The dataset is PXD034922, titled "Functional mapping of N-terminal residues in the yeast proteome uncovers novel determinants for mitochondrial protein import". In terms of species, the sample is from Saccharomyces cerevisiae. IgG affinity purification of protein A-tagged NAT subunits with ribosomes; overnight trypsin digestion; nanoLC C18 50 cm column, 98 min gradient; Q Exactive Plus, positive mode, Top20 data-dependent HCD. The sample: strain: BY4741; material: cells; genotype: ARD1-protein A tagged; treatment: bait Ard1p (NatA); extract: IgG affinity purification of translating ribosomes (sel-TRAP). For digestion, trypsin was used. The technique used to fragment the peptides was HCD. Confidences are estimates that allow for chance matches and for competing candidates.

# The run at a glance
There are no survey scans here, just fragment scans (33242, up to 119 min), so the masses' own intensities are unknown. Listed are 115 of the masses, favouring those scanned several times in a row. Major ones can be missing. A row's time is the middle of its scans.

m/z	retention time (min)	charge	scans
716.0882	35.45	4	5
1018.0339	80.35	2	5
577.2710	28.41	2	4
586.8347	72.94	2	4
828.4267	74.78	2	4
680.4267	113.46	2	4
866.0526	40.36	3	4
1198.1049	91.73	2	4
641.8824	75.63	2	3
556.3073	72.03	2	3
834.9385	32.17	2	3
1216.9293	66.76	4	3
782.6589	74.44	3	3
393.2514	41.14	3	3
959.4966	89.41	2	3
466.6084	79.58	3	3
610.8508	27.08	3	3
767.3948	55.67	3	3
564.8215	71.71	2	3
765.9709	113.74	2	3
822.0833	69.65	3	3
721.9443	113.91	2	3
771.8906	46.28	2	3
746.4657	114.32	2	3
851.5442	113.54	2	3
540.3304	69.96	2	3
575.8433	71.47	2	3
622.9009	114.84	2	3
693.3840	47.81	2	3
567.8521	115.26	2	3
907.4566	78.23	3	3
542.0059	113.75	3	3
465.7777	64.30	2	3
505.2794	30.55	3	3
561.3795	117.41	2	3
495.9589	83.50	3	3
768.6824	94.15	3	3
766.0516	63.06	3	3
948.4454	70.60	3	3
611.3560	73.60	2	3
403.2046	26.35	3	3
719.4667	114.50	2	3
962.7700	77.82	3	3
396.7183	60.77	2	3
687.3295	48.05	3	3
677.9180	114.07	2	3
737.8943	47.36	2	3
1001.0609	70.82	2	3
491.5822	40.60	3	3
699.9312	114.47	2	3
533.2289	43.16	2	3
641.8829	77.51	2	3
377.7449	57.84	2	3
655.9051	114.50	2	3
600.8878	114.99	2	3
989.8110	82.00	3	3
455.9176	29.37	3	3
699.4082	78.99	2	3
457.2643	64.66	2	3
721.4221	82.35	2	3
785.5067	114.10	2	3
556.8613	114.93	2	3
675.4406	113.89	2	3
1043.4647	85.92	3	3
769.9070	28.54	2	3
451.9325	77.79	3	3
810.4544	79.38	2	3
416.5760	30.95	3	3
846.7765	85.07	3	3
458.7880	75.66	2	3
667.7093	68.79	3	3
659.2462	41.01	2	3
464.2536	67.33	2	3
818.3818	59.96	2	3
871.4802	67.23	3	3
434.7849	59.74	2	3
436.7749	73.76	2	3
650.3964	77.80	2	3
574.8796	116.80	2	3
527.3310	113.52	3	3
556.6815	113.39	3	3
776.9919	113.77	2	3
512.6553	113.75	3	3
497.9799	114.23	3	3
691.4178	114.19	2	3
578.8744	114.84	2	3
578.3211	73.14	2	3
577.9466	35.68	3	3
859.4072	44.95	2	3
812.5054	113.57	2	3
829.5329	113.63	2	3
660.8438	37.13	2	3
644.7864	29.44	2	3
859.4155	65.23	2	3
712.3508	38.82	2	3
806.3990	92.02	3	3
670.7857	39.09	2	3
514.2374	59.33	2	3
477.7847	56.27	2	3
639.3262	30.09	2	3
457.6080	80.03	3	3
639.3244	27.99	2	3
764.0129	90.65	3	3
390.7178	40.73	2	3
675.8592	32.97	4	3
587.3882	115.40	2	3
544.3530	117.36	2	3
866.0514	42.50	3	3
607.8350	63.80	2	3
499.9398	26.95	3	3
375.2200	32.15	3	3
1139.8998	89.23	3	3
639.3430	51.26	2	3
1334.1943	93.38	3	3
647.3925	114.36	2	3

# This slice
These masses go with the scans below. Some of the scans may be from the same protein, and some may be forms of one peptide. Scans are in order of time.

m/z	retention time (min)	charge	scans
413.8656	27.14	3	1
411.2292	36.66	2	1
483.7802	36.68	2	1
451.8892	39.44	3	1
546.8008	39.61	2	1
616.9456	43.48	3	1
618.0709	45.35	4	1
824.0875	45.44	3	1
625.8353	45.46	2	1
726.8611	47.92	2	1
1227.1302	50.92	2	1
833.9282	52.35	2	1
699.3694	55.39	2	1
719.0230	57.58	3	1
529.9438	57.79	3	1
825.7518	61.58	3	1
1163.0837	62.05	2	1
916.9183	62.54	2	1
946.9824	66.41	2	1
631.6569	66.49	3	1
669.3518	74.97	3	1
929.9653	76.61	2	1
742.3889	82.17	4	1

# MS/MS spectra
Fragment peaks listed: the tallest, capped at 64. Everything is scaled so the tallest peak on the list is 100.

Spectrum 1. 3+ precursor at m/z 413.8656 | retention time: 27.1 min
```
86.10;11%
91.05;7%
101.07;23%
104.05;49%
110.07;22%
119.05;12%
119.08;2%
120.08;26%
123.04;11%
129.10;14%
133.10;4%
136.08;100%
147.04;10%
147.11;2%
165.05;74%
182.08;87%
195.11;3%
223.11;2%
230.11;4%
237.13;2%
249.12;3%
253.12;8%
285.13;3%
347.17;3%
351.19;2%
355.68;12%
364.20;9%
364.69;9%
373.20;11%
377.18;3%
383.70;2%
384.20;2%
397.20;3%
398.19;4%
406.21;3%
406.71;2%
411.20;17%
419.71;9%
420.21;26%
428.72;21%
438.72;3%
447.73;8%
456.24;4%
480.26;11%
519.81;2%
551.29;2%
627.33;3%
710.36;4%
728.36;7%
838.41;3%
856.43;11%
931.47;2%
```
Putative peptide: KDVHFTQMAY, very strong, 99%
Protein: N-alpha-acetyltransferase NAT5 (NAT5, Q08689)
Annotated peaks: 101.07 -> imm Q | 104.05 -> imm M | 110.07 -> imm H | 120.08 -> imm F | 136.08 -> imm Y | 182.08 -> y_1 | 230.11 -> internal TQ | 237.13 -> internal VH | 249.12 -> internal FT | 253.12 -> y_2 | 285.13 -> internal HF | 355.68 -> b_6-H2O^2 | 364.69 -> b_6^2 | 377.18 -> internal FTQ | 384.20 -> internal VHF | 419.71 -> b_7-H2O^2 | 420.21 -> b_7-NH3^2 | 428.72 -> b_7^2 | 480.26 -> b_4 | 627.33 -> b_5 | 710.36 -> b_6-H2O | 856.43 -> b_7

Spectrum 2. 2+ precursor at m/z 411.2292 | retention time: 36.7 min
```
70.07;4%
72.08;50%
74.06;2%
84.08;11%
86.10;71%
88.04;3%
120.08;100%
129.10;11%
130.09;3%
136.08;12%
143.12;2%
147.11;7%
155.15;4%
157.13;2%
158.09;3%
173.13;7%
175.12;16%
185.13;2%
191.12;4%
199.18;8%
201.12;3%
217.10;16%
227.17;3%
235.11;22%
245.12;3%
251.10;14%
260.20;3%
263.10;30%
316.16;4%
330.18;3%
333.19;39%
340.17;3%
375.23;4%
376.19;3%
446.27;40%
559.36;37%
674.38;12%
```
Putative peptide: FDILSAR, very strong, 99%
Protein: Guanine nucleotide exchange factor LTE1 (LTE1, P07866)
Annotated peaks: 86.10 -> imm L/I | 88.04 -> imm D | 120.08 -> imm F | 158.09 -> y_1-NH3 | 173.13 -> internal LS-CO | 175.12 -> y_1 | 199.18 -> internal IL-CO | 201.12 -> internal LS | 227.17 -> internal IL | 235.11 -> a_2 | 263.10 -> b_2 | 316.16 -> y_3-NH3 | 333.19 -> y_3 | 376.19 -> b_3 | 446.27 -> y_4 | 559.36 -> y_5 | 674.38 -> y_6

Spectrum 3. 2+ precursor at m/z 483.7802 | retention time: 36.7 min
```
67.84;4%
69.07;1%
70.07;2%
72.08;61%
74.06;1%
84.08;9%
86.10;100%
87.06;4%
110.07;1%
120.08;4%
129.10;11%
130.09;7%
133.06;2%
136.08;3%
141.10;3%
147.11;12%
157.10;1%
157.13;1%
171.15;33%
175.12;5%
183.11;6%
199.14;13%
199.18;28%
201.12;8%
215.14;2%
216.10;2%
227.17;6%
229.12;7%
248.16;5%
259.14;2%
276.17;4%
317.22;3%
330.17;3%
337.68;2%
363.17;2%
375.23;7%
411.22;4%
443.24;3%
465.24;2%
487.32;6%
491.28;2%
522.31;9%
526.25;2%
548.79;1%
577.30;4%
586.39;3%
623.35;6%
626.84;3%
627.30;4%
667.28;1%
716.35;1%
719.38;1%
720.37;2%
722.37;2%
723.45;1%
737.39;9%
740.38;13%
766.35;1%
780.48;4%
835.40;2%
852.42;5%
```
Putative peptide: LILTDYTK, very strong, 99%
Protein: Nucleolar pre-ribosomal-associated protein 1 (URB1, P34241)
Annotated peaks: 74.06 -> imm T | 84.08 -> imm K-NH3 | 86.10 -> imm L/I | 129.10 -> y_1-H2O | 130.09 -> y_1-NH3 | 136.08 -> imm Y | 147.11 -> y_1 | 199.18 -> a_2 | 215.14 -> internal LT | 227.17 -> b_2 | 248.16 -> y_2 | 330.17 -> internal LTD | 411.22 -> y_3 | 526.25 -> y_4 | 627.30 -> y_5 | 722.37 -> y_6-H2O | 740.38 -> y_6

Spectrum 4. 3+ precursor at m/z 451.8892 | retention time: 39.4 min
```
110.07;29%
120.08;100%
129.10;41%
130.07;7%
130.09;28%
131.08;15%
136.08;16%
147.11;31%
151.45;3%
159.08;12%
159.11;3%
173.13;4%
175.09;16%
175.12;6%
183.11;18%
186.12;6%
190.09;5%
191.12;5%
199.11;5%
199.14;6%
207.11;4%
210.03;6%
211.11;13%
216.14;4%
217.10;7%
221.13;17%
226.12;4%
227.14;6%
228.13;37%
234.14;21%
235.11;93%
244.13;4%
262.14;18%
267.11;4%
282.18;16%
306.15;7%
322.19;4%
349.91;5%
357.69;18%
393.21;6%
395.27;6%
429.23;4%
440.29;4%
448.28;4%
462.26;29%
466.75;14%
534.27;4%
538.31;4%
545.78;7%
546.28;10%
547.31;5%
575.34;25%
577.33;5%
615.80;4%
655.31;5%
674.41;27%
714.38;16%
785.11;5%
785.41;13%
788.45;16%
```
Putative peptide: DFSAFAHETISK picked at isotope +1, very strong, 99%
Protein: Nucleolar pre-ribosomal-associated protein 1 (URB1, P34241)
Annotated peaks: 110.07 -> imm H | 120.08 -> imm F | 129.10 -> y_1-H2O | 130.09 -> y_1-NH3 | 131.08 -> internal SA-CO | 147.11 -> y_1 | 159.08 -> internal SA | 216.14 -> y_2-H2O | 234.14 -> y_2 | 235.11 -> a_2 | 267.11 -> internal HE | 306.15 -> internal FSA | 357.69 -> y_6^2 | 393.21 -> y_7^2 | 448.28 -> y_4 | 466.75 -> y_8^2 | 545.78 -> y_10^2 | 546.28 -> y_10^2 13C | 577.33 -> y_5 | 714.38 -> y_6 | 785.41 -> y_7

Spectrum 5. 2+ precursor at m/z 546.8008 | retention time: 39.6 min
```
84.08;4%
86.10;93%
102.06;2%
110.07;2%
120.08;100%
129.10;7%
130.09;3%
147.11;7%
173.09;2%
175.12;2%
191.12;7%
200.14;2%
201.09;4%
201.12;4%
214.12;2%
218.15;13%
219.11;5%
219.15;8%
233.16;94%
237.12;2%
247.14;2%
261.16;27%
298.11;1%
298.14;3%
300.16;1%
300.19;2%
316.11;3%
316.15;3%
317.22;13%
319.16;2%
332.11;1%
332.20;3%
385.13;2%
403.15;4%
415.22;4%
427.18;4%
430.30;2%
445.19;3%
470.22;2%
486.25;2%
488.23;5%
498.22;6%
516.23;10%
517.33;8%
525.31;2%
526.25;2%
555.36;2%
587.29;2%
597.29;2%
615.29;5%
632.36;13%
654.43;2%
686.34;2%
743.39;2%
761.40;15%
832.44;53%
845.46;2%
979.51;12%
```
Putative peptide: LFAEDSLVAK, very strong, 99%
Protein: N-alpha-acetyltransferase NAT5 (NAT5, Q08689)
Annotated peaks: 84.08 -> imm K-NH3 | 86.10 -> imm L/I | 102.06 -> imm E | 120.08 -> imm F | 129.10 -> y_1-H2O | 130.09 -> y_1-NH3 | 147.11 -> y_1 | 173.09 -> internal AE-CO | 191.12 -> internal FA-CO | 200.14 -> y_2-H2O | 201.09 -> internal AE | 201.12 -> y_2-NH3 | 218.15 -> y_2 | 219.11 -> internal FA | 233.16 -> a_2 | 261.16 -> b_2 | 298.11 -> internal AED-H2O | 298.14 -> internal DSL-H2O | 300.19 -> y_3-NH3 | 316.11 -> internal AED | 316.15 -> internal DSL | 317.22 -> y_3 | 332.11 -> internal EDS | 332.20 -> b_3 | 403.15 -> internal AEDS | 415.22 -> internal DSLV | 430.30 -> y_4 | 445.19 -> internal EDSL | 517.33 -> y_5 | 632.36 -> y_6 | 743.39 -> y_7-H2O | 761.40 -> y_7 | 832.44 -> y_8 | 979.51 -> y_9

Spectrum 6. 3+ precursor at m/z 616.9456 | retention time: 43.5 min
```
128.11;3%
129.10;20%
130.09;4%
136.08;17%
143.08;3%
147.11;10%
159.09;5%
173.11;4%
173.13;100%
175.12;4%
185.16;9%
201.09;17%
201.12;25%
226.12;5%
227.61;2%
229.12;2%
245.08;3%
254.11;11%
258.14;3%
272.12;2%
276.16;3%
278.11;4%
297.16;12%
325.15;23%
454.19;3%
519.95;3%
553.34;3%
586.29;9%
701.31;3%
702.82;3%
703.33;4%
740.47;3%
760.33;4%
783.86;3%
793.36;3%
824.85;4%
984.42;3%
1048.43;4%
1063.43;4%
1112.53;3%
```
Putative peptide: SLEDLDKEM(+15.99)ADYFEK, very strong, 99%
Protein: RNA annealing protein YRA1 (YRA1, Q12159)
Annotated peaks: 129.10 -> y_1-H2O | 130.09 -> y_1-NH3 | 136.08 -> imm Y | 147.11 -> y_1 | 173.13 -> a_2 | 201.12 -> b_2 | 229.12 -> internal DL | 245.08 -> internal ED | 258.14 -> y_2-H2O | 276.16 -> y_2 | 586.29 -> y_4 | 701.31 -> y_5 | 702.82 -> y_11^2 | 703.33 -> y_11^2 13C | 760.33 -> y_12^2 | 824.85 -> y_13^2 | 1048.43 -> y_8 | 1112.53 -> y_9-CH4SO

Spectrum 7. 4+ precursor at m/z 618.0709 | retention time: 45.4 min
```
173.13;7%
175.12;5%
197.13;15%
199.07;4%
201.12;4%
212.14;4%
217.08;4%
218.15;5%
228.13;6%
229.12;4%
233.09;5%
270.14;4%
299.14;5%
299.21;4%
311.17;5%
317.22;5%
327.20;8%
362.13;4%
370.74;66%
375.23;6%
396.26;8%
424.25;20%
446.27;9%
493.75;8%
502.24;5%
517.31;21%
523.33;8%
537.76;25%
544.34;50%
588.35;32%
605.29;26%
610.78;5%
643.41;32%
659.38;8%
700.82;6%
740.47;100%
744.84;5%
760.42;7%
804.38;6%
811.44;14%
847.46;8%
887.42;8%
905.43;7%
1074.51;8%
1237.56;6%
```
Putative peptide: KDVHFTQM(+15.99)AYYSEIPVGGLVAK, strong, 90%
Protein: N-alpha-acetyltransferase NAT5 (NAT5, Q08689)
Annotated peaks: 197.13 -> internal PV | 199.07 -> internal SE-H2O | 201.12 -> y_2-NH3 | 217.08 -> internal SE | 218.15 -> y_2 | 228.13 -> internal GGL | 299.21 -> y_3-H2O | 311.17 -> internal PVGG | 317.22 -> y_3 | 327.20 -> internal VGGL | 370.74 -> y_8^2 | 424.25 -> internal PVGGL | 502.24 -> b_8^2 | 537.76 -> b_9^2 | 544.34 -> y_6 | 643.41 -> y_7 | 700.82 -> b_11^2 | 740.47 -> y_8 | 1074.51 -> b_9 | 1237.56 -> b_10

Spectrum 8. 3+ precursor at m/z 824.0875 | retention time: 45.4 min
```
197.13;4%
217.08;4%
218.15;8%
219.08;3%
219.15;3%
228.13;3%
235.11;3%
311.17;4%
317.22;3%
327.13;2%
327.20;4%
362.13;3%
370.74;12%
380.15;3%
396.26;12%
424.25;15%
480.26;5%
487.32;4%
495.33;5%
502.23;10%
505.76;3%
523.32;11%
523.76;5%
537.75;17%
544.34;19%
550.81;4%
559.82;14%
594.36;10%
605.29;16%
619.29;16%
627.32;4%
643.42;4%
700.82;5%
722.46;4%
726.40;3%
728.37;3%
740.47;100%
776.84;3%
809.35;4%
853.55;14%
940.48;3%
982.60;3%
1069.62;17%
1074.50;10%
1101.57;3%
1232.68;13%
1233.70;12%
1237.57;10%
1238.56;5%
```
Putative peptide: KDVHFTQM(+15.99)AYYSEIPVGGLVAK picked at isotope +1, very strong, 99%
Protein: N-alpha-acetyltransferase NAT5 (NAT5, Q08689)
Annotated peaks: 197.13 -> internal PV | 217.08 -> internal SE | 218.15 -> y_2 | 219.08 -> internal M(+15.99)A | 228.13 -> internal GGL | 235.11 -> internal AY | 311.17 -> internal PVGG | 317.22 -> y_3 | 327.13 -> internal YY | 327.20 -> internal VGGL | 362.13 -> internal YSE-H2O | 370.74 -> y_8^2 | 380.15 -> internal YSE | 424.25 -> internal PVGGL | 480.26 -> b_4 | 487.32 -> y_5 | 502.23 -> b_8^2 | 523.32 -> internal PVGGLV | 537.75 -> b_9^2 | 544.34 -> y_6 | 619.29 -> b_10^2 | 627.32 -> b_5 | 643.42 -> y_7 | 700.82 -> b_11^2 | 728.37 -> b_6 | 740.47 -> y_8 | 853.55 -> y_9 | 982.60 -> y_10 | 1069.62 -> y_11 | 1074.50 -> b_9 | 1232.68 -> y_12 | 1237.57 -> b_10

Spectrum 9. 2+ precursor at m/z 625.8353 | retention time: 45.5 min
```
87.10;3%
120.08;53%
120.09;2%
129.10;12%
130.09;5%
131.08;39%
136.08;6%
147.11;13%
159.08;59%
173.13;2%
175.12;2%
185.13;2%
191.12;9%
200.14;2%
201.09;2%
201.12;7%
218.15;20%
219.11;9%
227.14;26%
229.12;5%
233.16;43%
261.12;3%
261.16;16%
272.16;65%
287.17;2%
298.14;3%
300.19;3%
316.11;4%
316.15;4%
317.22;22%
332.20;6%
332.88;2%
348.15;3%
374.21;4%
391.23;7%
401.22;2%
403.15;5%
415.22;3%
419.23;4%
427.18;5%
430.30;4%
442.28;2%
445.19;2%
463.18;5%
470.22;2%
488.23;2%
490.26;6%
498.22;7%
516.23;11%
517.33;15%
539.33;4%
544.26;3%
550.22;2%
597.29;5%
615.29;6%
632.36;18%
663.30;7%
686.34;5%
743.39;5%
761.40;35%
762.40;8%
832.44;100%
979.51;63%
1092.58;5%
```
Compared with scan 5, the neutral mass is about 158.07 Da heavier. The peaks in common include that scan's y_2, y_3, y_4, y_5, y_6, y_7, y_8 and y_9. Shifted by that mass: scan 5's b_2 to 419.23 (b_4 here), b_3 to 490.26 (b_5 here).
Putative peptide: SALFAEDSLVAK, very strong, 99%
Protein: N-alpha-acetyltransferase NAT5 (NAT5, Q08689)
Annotated peaks: 120.08 -> imm F | 129.10 -> y_1-H2O | 130.09 -> y_1-NH3 | 131.08 -> a_2 | 147.11 -> y_1 | 159.08 -> b_2 | 185.13 -> internal AL | 191.12 -> internal FA-CO | 200.14 -> y_2-H2O | 201.09 -> internal AE | 201.12 -> y_2-NH3 | 218.15 -> y_2 | 219.11 -> internal FA | 233.16 -> internal LF-CO | 261.16 -> internal LF | 272.16 -> b_3 | 298.14 -> internal DSL-H2O | 300.19 -> y_3-NH3 | 316.11 -> internal AED | 316.15 -> internal DSL | 317.22 -> y_3 | 332.20 -> internal ALF | 348.15 -> internal FAE | 391.23 -> a_4 | 401.22 -> b_4-H2O | 403.15 -> internal AEDS | 415.22 -> internal DSLV | 419.23 -> b_4 | 430.30 -> y_4 | 445.19 -> internal EDSL | 463.18 -> internal FAED | 490.26 -> b_5 | 517.33 -> y_5 | 632.36 -> y_6 | 743.39 -> y_7-H2O | 761.40 -> y_7 | 832.44 -> y_8 | 979.51 -> y_9 | 1092.58 -> y_10

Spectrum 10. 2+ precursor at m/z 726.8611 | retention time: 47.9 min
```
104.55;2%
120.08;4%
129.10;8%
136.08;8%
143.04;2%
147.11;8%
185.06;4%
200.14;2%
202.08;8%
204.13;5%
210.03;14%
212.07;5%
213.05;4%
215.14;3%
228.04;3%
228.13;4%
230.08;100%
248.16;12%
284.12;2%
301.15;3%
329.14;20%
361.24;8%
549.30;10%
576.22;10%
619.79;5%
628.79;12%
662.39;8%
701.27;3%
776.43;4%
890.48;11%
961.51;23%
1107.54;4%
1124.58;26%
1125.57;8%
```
Putative peptide: DNVYANNLGMLTK, very strong, 99%
Protein: N-alpha-acetyltransferase NAT5 (NAT5, Q08689)
Annotated peaks: 129.10 -> y_1-H2O | 136.08 -> imm Y | 147.11 -> y_1 | 202.08 -> a_2 | 212.07 -> b_2-H2O | 213.05 -> b_2-NH3 | 215.14 -> internal LT | 228.13 -> internal NL | 230.08 -> b_2 | 248.16 -> y_2 | 301.15 -> a_3 | 329.14 -> b_3 | 361.24 -> y_3 | 549.30 -> y_5 | 662.39 -> y_6 | 776.43 -> y_7 | 890.48 -> y_8 | 961.51 -> y_9 | 1107.54 -> y_10-NH3 | 1124.58 -> y_10

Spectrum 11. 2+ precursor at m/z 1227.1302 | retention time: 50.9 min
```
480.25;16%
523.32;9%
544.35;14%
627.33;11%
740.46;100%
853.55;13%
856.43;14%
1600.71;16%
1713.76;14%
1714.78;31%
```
Compared with scan 1, this peptide measures about 1213.67 Da heavier. Recurring here: that scan's b_4, b_5 and b_7.
Putative peptide: KDVHFTQMAYYSEIPVGGLVAK, strong, 90%
Protein: N-alpha-acetyltransferase NAT5 (NAT5, Q08689)
Annotated peaks: 480.25 -> b_4 | 523.32 -> internal PVGGLV | 544.35 -> y_6 | 627.33 -> b_5 | 740.46 -> y_8 | 853.55 -> y_9 | 856.43 -> b_7 | 1600.71 -> b_13

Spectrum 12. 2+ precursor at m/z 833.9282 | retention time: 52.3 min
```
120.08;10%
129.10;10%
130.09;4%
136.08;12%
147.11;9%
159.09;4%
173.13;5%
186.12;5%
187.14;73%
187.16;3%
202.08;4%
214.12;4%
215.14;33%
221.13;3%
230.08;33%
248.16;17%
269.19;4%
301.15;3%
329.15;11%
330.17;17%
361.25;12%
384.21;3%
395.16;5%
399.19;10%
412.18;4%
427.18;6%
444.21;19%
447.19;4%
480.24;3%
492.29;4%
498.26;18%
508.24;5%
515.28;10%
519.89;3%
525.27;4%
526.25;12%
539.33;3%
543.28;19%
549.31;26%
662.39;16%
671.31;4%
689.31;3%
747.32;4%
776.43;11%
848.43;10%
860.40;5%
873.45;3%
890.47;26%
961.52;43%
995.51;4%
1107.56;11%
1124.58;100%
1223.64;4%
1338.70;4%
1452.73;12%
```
Relative to scan 10, the neutral mass is about 214.13 Da heavier. Recurring here: scan 10's y_2, y_3, y_5, y_6, y_7, y_8, y_9 and y_10. Moved by the same mass: scan 10's b_2 to 444.21 (b_4 here), b_3 to 543.28 (b_5 here).
Putative peptide: TLDNVYANNLGMLTK, very strong, 99%
Protein: N-alpha-acetyltransferase NAT5 (NAT5, Q08689)
Annotated peaks: 129.10 -> y_1-H2O | 130.09 -> y_1-NH3 | 136.08 -> imm Y | 147.11 -> y_1 | 186.12 -> internal NV-CO | 187.14 -> a_2 | 202.08 -> internal DN-CO | 214.12 -> internal NV | 215.14 -> b_2 | 230.08 -> internal DN | 248.16 -> y_2 | 329.15 -> internal DNV | 330.17 -> b_3 | 361.25 -> y_3 | 427.18 -> b_4-NH3 | 444.21 -> b_4 | 492.29 -> y_4 | 515.28 -> a_5 | 525.27 -> b_5-H2O | 526.25 -> b_5-NH3 | 543.28 -> b_5 | 549.31 -> y_5 | 662.39 -> y_6 | 689.31 -> b_6-NH3 | 776.43 -> y_7 | 873.45 -> y_8-NH3 | 890.47 -> y_8 | 961.52 -> y_9 | 1107.56 -> y_10-NH3 | 1124.58 -> y_10 | 1223.64 -> y_11 | 1452.73 -> y_13

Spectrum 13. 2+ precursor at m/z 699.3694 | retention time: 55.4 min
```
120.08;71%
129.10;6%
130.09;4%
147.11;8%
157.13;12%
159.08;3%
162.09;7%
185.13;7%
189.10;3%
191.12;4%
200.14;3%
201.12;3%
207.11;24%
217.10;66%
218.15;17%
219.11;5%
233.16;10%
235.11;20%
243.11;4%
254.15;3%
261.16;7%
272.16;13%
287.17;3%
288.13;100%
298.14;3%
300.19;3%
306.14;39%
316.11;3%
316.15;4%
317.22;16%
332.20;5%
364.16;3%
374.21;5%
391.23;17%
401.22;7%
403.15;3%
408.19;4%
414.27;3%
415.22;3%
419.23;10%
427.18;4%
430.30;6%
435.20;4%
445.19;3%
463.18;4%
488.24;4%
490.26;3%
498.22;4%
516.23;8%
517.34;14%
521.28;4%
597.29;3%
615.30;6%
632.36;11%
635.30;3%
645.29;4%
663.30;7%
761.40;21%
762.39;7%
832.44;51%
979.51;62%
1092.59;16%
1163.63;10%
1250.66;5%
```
Against scan 9, the neutral mass is about 147.07 Da heavier. Recurring here: that scan's y_3, y_4, y_5, y_6, y_7, y_8, y_9 and y_10. Moved by the same mass: scan 9's b_2 to 306.14 (b_3 here), b_3 to 419.23 (b_4 here).
Putative peptide: FSALFAEDSLVAK, very strong, 99%
Protein: N-alpha-acetyltransferase NAT5 (NAT5, Q08689)
Annotated peaks: 120.08 -> imm F | 129.10 -> y_1-H2O | 130.09 -> y_1-NH3 | 147.11 -> y_1 | 157.13 -> internal AL-CO | 159.08 -> internal SA | 185.13 -> internal AL | 191.12 -> internal FA-CO | 200.14 -> y_2-H2O | 201.12 -> y_2-NH3 | 207.11 -> a_2 | 217.10 -> b_2-H2O | 218.15 -> y_2 | 219.11 -> internal FA | 233.16 -> internal LF-CO | 235.11 -> b_2 | 254.15 -> internal SAL-H2O | 261.16 -> internal LF | 272.16 -> internal SAL | 288.13 -> b_3-H2O | 298.14 -> internal DSL-H2O | 300.19 -> y_3-NH3 | 306.14 -> b_3 | 316.11 -> internal AED | 316.15 -> internal DSL | 317.22 -> y_3 | 332.20 -> internal ALF | 391.23 -> a_4 | 401.22 -> b_4-H2O | 403.15 -> internal AEDS | 419.23 -> b_4 | 430.30 -> y_4 | 445.19 -> internal EDSL | 463.18 -> internal FAED | 490.26 -> y_9^2 | 517.34 -> y_5 | 632.36 -> y_6 | 761.40 -> y_7 | 832.44 -> y_8 | 979.51 -> y_9 | 1092.59 -> y_10 | 1163.63 -> y_11 | 1250.66 -> y_12

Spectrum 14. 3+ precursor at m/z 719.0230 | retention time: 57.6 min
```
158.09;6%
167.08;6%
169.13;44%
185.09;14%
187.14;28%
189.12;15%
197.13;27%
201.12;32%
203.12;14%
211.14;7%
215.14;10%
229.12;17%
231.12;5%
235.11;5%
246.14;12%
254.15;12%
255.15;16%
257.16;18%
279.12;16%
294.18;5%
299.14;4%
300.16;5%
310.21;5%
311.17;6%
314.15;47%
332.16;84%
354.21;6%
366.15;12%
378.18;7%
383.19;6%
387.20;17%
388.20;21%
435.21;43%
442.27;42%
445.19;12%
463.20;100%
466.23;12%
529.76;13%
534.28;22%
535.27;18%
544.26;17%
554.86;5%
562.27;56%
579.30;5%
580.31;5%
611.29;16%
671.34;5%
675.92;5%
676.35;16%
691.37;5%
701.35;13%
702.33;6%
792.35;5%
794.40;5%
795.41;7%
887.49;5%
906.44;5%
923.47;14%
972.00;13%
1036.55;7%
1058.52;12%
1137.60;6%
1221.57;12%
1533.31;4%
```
Putative peptide: KDVHFTQMAYYSEIPVGGL, strong, 85% or something unlisted, very weak, 15%
Protein: N-alpha-acetyltransferase NAT5 (NAT5, Q08689)
Annotated peaks: 189.12 -> y_2 | 246.14 -> y_3 | 442.27 -> y_5 | 529.76 -> b_9^2 | 611.29 -> b_10^2 | 792.35 -> b_13-NH3^2 | 1058.52 -> b_9 | 1221.57 -> b_10

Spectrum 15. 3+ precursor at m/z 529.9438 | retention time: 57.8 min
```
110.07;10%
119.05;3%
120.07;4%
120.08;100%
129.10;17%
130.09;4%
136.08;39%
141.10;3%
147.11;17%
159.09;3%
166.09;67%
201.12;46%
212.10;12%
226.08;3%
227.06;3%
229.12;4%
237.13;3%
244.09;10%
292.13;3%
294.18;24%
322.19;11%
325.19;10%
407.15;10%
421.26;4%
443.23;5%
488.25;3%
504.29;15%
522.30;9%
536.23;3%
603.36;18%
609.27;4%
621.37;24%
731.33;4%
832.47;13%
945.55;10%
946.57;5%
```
Putative peptide: LAHVTVPNLYQDAF, very strong, 99%
Protein: N-alpha-acetyltransferase NAT5 (NAT5, Q08689)
Annotated peaks: 110.07 -> imm H | 120.08 -> imm F | 136.08 -> imm Y | 166.09 -> y_1 | 201.12 -> internal VT | 212.10 -> internal PN | 237.13 -> internal HV | 244.09 -> internal QD | 292.13 -> internal YQ | 322.19 -> b_3 | 325.19 -> internal PNL | 407.15 -> internal YQD | 421.26 -> b_4 | 488.25 -> internal PNLY | 504.29 -> b_5-H2O | 522.30 -> b_5 | 603.36 -> b_6-H2O | 621.37 -> b_6 | 731.33 -> internal PNLYQD | 832.47 -> b_8 | 945.55 -> b_9

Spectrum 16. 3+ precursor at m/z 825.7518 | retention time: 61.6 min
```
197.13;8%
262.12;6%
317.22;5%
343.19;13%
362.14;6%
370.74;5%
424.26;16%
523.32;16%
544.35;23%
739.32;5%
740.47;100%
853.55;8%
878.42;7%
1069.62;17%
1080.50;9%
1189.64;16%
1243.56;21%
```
Putative peptide: KDVHFTQMAYYSEIPVGGLVAK, carrying a sodium ion in place of a proton (+21.982 Da) at an undetermined site, weak, 40% or something unlisted, weak, 60%
Protein: N-alpha-acetyltransferase NAT5 (NAT5, Q08689), if the peptide is right
Annotated peaks: 197.13 -> internal PV | 317.22 -> y_3 | 370.74 -> y_8^2 | 424.26 -> internal PVGGL | 544.35 -> y_6 | 740.47 -> y_8 | 853.55 -> y_9 | 878.42 -> b_7 | 1069.62 -> y_11 | 1080.50 -> b_9 | 1243.56 -> b_10

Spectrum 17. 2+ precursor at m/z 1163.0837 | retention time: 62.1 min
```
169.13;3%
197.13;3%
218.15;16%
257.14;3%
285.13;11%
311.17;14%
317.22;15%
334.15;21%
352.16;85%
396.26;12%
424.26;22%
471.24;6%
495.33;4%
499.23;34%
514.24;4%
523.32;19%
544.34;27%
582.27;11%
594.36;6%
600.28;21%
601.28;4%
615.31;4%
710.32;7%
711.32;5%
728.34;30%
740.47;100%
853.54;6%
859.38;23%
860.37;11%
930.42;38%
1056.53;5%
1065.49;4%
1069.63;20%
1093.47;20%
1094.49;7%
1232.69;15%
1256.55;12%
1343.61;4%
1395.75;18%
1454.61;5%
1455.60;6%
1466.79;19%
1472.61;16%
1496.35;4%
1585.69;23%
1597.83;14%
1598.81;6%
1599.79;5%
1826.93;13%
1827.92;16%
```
Compared with scan 11, the neutral mass is about 128.09 Da lighter. Shared peaks include that scan's y_6, y_8 and y_9. Shifted by that mass: that scan's b_4 to 352.16 (b_3 here), b_5 to 499.23 (b_4 here), b_7 to 728.34 (b_6 here), b_13 to 1472.61 (b_12 here).
Putative peptide: DVHFTQMAYYSEIPVGGLVAK, very strong, 99%
Protein: N-alpha-acetyltransferase NAT5 (NAT5, Q08689)
Annotated peaks: 169.13 -> internal PV-CO | 197.13 -> internal PV | 218.15 -> y_2 | 257.14 -> internal HF-CO | 285.13 -> internal HF | 311.17 -> internal PVGG | 317.22 -> y_3 | 334.15 -> b_3-H2O | 352.16 -> b_3 | 424.26 -> internal PVGGL | 471.24 -> a_4 | 499.23 -> b_4 | 514.24 -> internal HFTQ | 523.32 -> internal PVGGLV | 544.34 -> y_6 | 582.27 -> b_5-H2O | 600.28 -> b_5 | 710.32 -> b_6-H2O | 711.32 -> b_6-NH3 | 728.34 -> b_6 | 740.47 -> y_8 | 853.54 -> y_9 | 859.38 -> b_7 | 930.42 -> b_8 | 1065.49 -> a_9 | 1069.63 -> y_11 | 1093.47 -> b_9 | 1232.69 -> y_12 | 1256.55 -> b_10 | 1395.75 -> y_13 | 1454.61 -> b_12-H2O | 1455.60 -> b_12-NH3 | 1466.79 -> y_14 | 1472.61 -> b_12 | 1585.69 -> b_13 | 1597.83 -> y_15 | 1826.93 -> y_17 | 1827.92 -> y_17 13C

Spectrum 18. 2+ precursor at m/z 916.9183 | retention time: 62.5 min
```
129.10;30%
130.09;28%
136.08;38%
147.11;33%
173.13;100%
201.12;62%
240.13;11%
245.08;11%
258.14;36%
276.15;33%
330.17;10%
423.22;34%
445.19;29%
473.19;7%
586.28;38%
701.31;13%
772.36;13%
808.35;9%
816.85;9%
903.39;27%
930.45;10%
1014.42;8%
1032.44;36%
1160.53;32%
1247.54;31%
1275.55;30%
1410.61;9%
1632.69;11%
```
Compared with scan 6, this peptide measures about 15.99 Da lighter. Recurring here: that scan's b_2, y_1, y_2, y_4 and y_5. Shifted by that mass, divided by the ion's charge: scan 6's y_8 to 1032.44, y_13^2 to 816.85.
Putative peptide: SLEDLDKEMADYFEK, very strong, 99%
Protein: RNA annealing protein YRA1 (YRA1, Q12159)
Annotated peaks: 129.10 -> y_1-H2O | 130.09 -> y_1-NH3 | 136.08 -> imm Y | 147.11 -> y_1 | 173.13 -> a_2 | 201.12 -> b_2 | 245.08 -> internal ED | 258.14 -> y_2-H2O | 276.15 -> y_2 | 330.17 -> b_3 | 423.22 -> y_3 | 445.19 -> b_4 | 473.19 -> internal EDLD | 586.28 -> y_4 | 701.31 -> y_5 | 772.36 -> y_6 | 808.35 -> y_13-NH3^2 | 816.85 -> y_13^2 | 903.39 -> y_7 | 930.45 -> b_8 | 1014.42 -> y_8-H2O | 1032.44 -> y_8 | 1160.53 -> y_9 | 1247.54 -> b_11 | 1275.55 -> y_10 | 1410.61 -> b_12 | 1632.69 -> y_13

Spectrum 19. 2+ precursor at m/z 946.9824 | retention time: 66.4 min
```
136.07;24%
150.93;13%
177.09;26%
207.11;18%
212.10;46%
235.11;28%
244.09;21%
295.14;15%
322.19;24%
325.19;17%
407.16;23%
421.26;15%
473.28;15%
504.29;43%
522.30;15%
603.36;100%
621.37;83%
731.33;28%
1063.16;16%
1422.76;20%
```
Against scan 15, the neutral mass is about 305.14 Da heavier. The peaks in common include scan 15's b_3, b_4, b_5 and b_6.
Putative peptide: LAHVTVPNLYQDAFFSA, strong, 90%
Protein: N-alpha-acetyltransferase NAT5 (NAT5, Q08689)
Annotated peaks: 136.07 -> imm Y | 177.09 -> y_2 | 207.11 -> internal FS-CO | 212.10 -> internal PN | 235.11 -> internal FS | 244.09 -> internal QD | 295.14 -> internal FF | 322.19 -> b_3 | 325.19 -> internal PNL | 407.16 -> internal YQD | 421.26 -> b_4 | 473.28 -> b_9^2 | 504.29 -> b_5-H2O | 522.30 -> b_5 | 603.36 -> b_6-H2O | 621.37 -> b_6 | 731.33 -> internal PNLYQD | 1422.76 -> b_13

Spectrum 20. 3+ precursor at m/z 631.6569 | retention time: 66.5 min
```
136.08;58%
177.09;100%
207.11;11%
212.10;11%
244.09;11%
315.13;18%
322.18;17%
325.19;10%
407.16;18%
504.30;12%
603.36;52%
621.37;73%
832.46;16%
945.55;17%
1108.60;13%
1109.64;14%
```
Same neutral mass as scan 19, at another charge and at about the same time. Shared peaks include scan 19's b_3, b_6 and y_2.
Putative peptide: LAHVTVPNLYQDAFFSA, strong, 90%
Protein: N-alpha-acetyltransferase NAT5 (NAT5, Q08689)
Annotated peaks: 136.08 -> imm Y | 177.09 -> y_2 | 212.10 -> internal PN | 244.09 -> internal QD | 315.13 -> internal QDA | 322.18 -> b_3 | 325.19 -> internal PNL | 504.30 -> b_5-H2O | 603.36 -> b_6-H2O | 621.37 -> b_6 | 832.46 -> b_8 | 945.55 -> b_9 | 1108.60 -> b_10

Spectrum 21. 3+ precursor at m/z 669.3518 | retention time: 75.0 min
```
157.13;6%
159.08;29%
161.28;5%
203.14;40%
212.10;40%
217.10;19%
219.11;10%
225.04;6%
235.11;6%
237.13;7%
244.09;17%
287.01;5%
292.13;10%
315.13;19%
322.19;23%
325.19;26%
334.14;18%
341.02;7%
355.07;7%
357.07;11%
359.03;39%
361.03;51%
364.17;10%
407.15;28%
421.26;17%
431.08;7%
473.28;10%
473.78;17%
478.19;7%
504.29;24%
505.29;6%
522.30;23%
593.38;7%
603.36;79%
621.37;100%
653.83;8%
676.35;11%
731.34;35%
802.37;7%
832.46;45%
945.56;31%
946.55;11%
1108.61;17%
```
Relative to scan 19, the neutral mass is about 113.08 Da heavier. Recurring here: that scan's b_3, b_4, b_5, b_6 and b_9^2.
Putative peptide: LAHVTVPNLYQDAFFSAL, very strong, 99%
Protein: N-alpha-acetyltransferase NAT5 (NAT5, Q08689)
Annotated peaks: 157.13 -> a_2 | 159.08 -> internal SA | 203.14 -> y_2 | 212.10 -> internal PN | 217.10 -> internal FS-H2O | 219.11 -> internal AF | 235.11 -> internal FS | 237.13 -> internal HV | 244.09 -> internal QD | 292.13 -> internal YQ | 315.13 -> internal QDA | 322.19 -> b_3 | 325.19 -> internal PNL | 334.14 -> internal DAF | 407.15 -> internal YQD | 421.26 -> b_4 | 473.28 -> b_9^2 | 478.19 -> internal YQDA | 504.29 -> b_5-H2O | 522.30 -> b_5 | 593.38 -> a_6 | 603.36 -> b_6-H2O | 621.37 -> b_6 | 676.35 -> b_12^2 | 731.34 -> internal PNLYQD | 832.46 -> b_8 | 1108.61 -> b_10

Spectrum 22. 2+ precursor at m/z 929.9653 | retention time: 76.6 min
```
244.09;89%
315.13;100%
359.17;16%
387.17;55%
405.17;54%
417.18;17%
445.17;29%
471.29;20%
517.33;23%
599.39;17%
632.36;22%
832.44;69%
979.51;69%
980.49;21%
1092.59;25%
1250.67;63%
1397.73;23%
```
Compared with scan 13, this peptide measures about 461.19 Da heavier. Recurring here: that scan's y_5, y_6, y_8, y_9, y_10 and y_12.
Putative peptide: QDAFFSALFAEDSLVAK, very strong, 99%
Protein: N-alpha-acetyltransferase NAT5 (NAT5, Q08689)
Annotated peaks: 244.09 -> b_2 | 315.13 -> b_3 | 445.17 -> b_4-NH3 | 517.33 -> y_5 | 632.36 -> y_6 | 832.44 -> y_8 | 979.51 -> y_9 | 1092.59 -> y_10 | 1250.67 -> y_12 | 1397.73 -> y_13

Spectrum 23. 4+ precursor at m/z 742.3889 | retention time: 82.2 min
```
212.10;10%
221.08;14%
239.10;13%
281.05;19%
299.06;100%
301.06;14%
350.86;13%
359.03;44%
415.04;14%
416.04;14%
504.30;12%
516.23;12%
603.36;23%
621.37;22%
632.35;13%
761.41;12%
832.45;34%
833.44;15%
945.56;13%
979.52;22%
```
Relative to scan 22, the neutral mass is about 1107.61 Da heavier. Recurring here: that scan's y_6, y_8 and y_9.
Putative peptide: LAHVTVPNLYQDAFFSALFAEDSLVAK, weak, 60% or something unlisted, weak, 40%
Protein: N-alpha-acetyltransferase NAT5 (NAT5, Q08689), if the peptide is right
Annotated peaks: 504.30 -> b_5-H2O | 603.36 -> b_6-H2O | 621.37 -> b_6 | 632.35 -> y_6 | 761.41 -> y_7 | 832.45 -> y_8 | 945.56 -> b_9 | 979.52 -> y_9

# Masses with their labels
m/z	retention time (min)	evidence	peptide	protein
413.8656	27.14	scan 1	KDVHFTQMAY	NAT5
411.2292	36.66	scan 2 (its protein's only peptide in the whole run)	FDILSAR	LTE1 (rests on one peptide)
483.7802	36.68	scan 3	LILTDYTK	URB1
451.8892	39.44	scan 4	DFSAFAHETISK picked at isotope +1	URB1
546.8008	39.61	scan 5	LFAEDSLVAK	NAT5
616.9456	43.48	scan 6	SLEDLDKEM(+15.99)ADYFEK	YRA1
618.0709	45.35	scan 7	KDVHFTQM(+15.99)AYYSEIPVGGLVAK	NAT5
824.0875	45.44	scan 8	KDVHFTQM(+15.99)AYYSEIPVGGLVAK picked at isotope +1	NAT5
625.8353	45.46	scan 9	SALFAEDSLVAK	NAT5
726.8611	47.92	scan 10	DNVYANNLGMLTK	NAT5
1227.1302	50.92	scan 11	KDVHFTQMAYYSEIPVGGLVAK	NAT5
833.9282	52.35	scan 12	TLDNVYANNLGMLTK	NAT5
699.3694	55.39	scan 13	FSALFAEDSLVAK	NAT5
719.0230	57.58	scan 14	KDVHFTQMAYYSEIPVGGL	NAT5
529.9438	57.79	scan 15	LAHVTVPNLYQDAF	NAT5
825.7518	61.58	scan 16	KDVHFTQMAYYSEIPVGGLVAK and a sodium ion in place of a proton (+21.982 Da), position not fixed by the fragments (only a guess)	NAT5, if the peptide is right
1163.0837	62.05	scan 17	DVHFTQMAYYSEIPVGGLVAK	NAT5
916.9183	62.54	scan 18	SLEDLDKEMADYFEK	YRA1
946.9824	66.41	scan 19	LAHVTVPNLYQDAFFSA	NAT5
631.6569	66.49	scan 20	LAHVTVPNLYQDAFFSA	NAT5
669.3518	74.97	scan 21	LAHVTVPNLYQDAFFSAL	NAT5
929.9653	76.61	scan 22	QDAFFSALFAEDSLVAK	NAT5
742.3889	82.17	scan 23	LAHVTVPNLYQDAFFSALFAEDSLVAK (uncertain)	NAT5, if the peptide is right

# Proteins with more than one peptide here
- Scans 1, 5, 7, 8, 9, 10, 11, 12, 13, 14, 15, 17, 19, 20, 21 and 22: 13 peptides of N-alpha-acetyltransferase NAT5 (NAT5, Q08689). These scans cover residues 7-48 and 56-77 of its 176 residues. Scans 16 and 23 may belong here too.
- Scans 3 and 4: 2 peptides of Nucleolar pre-ribosomal-associated protein 1 (URB1, P34241). These scans cover residues 109-116 and 1072-1083 of its 1764 residues.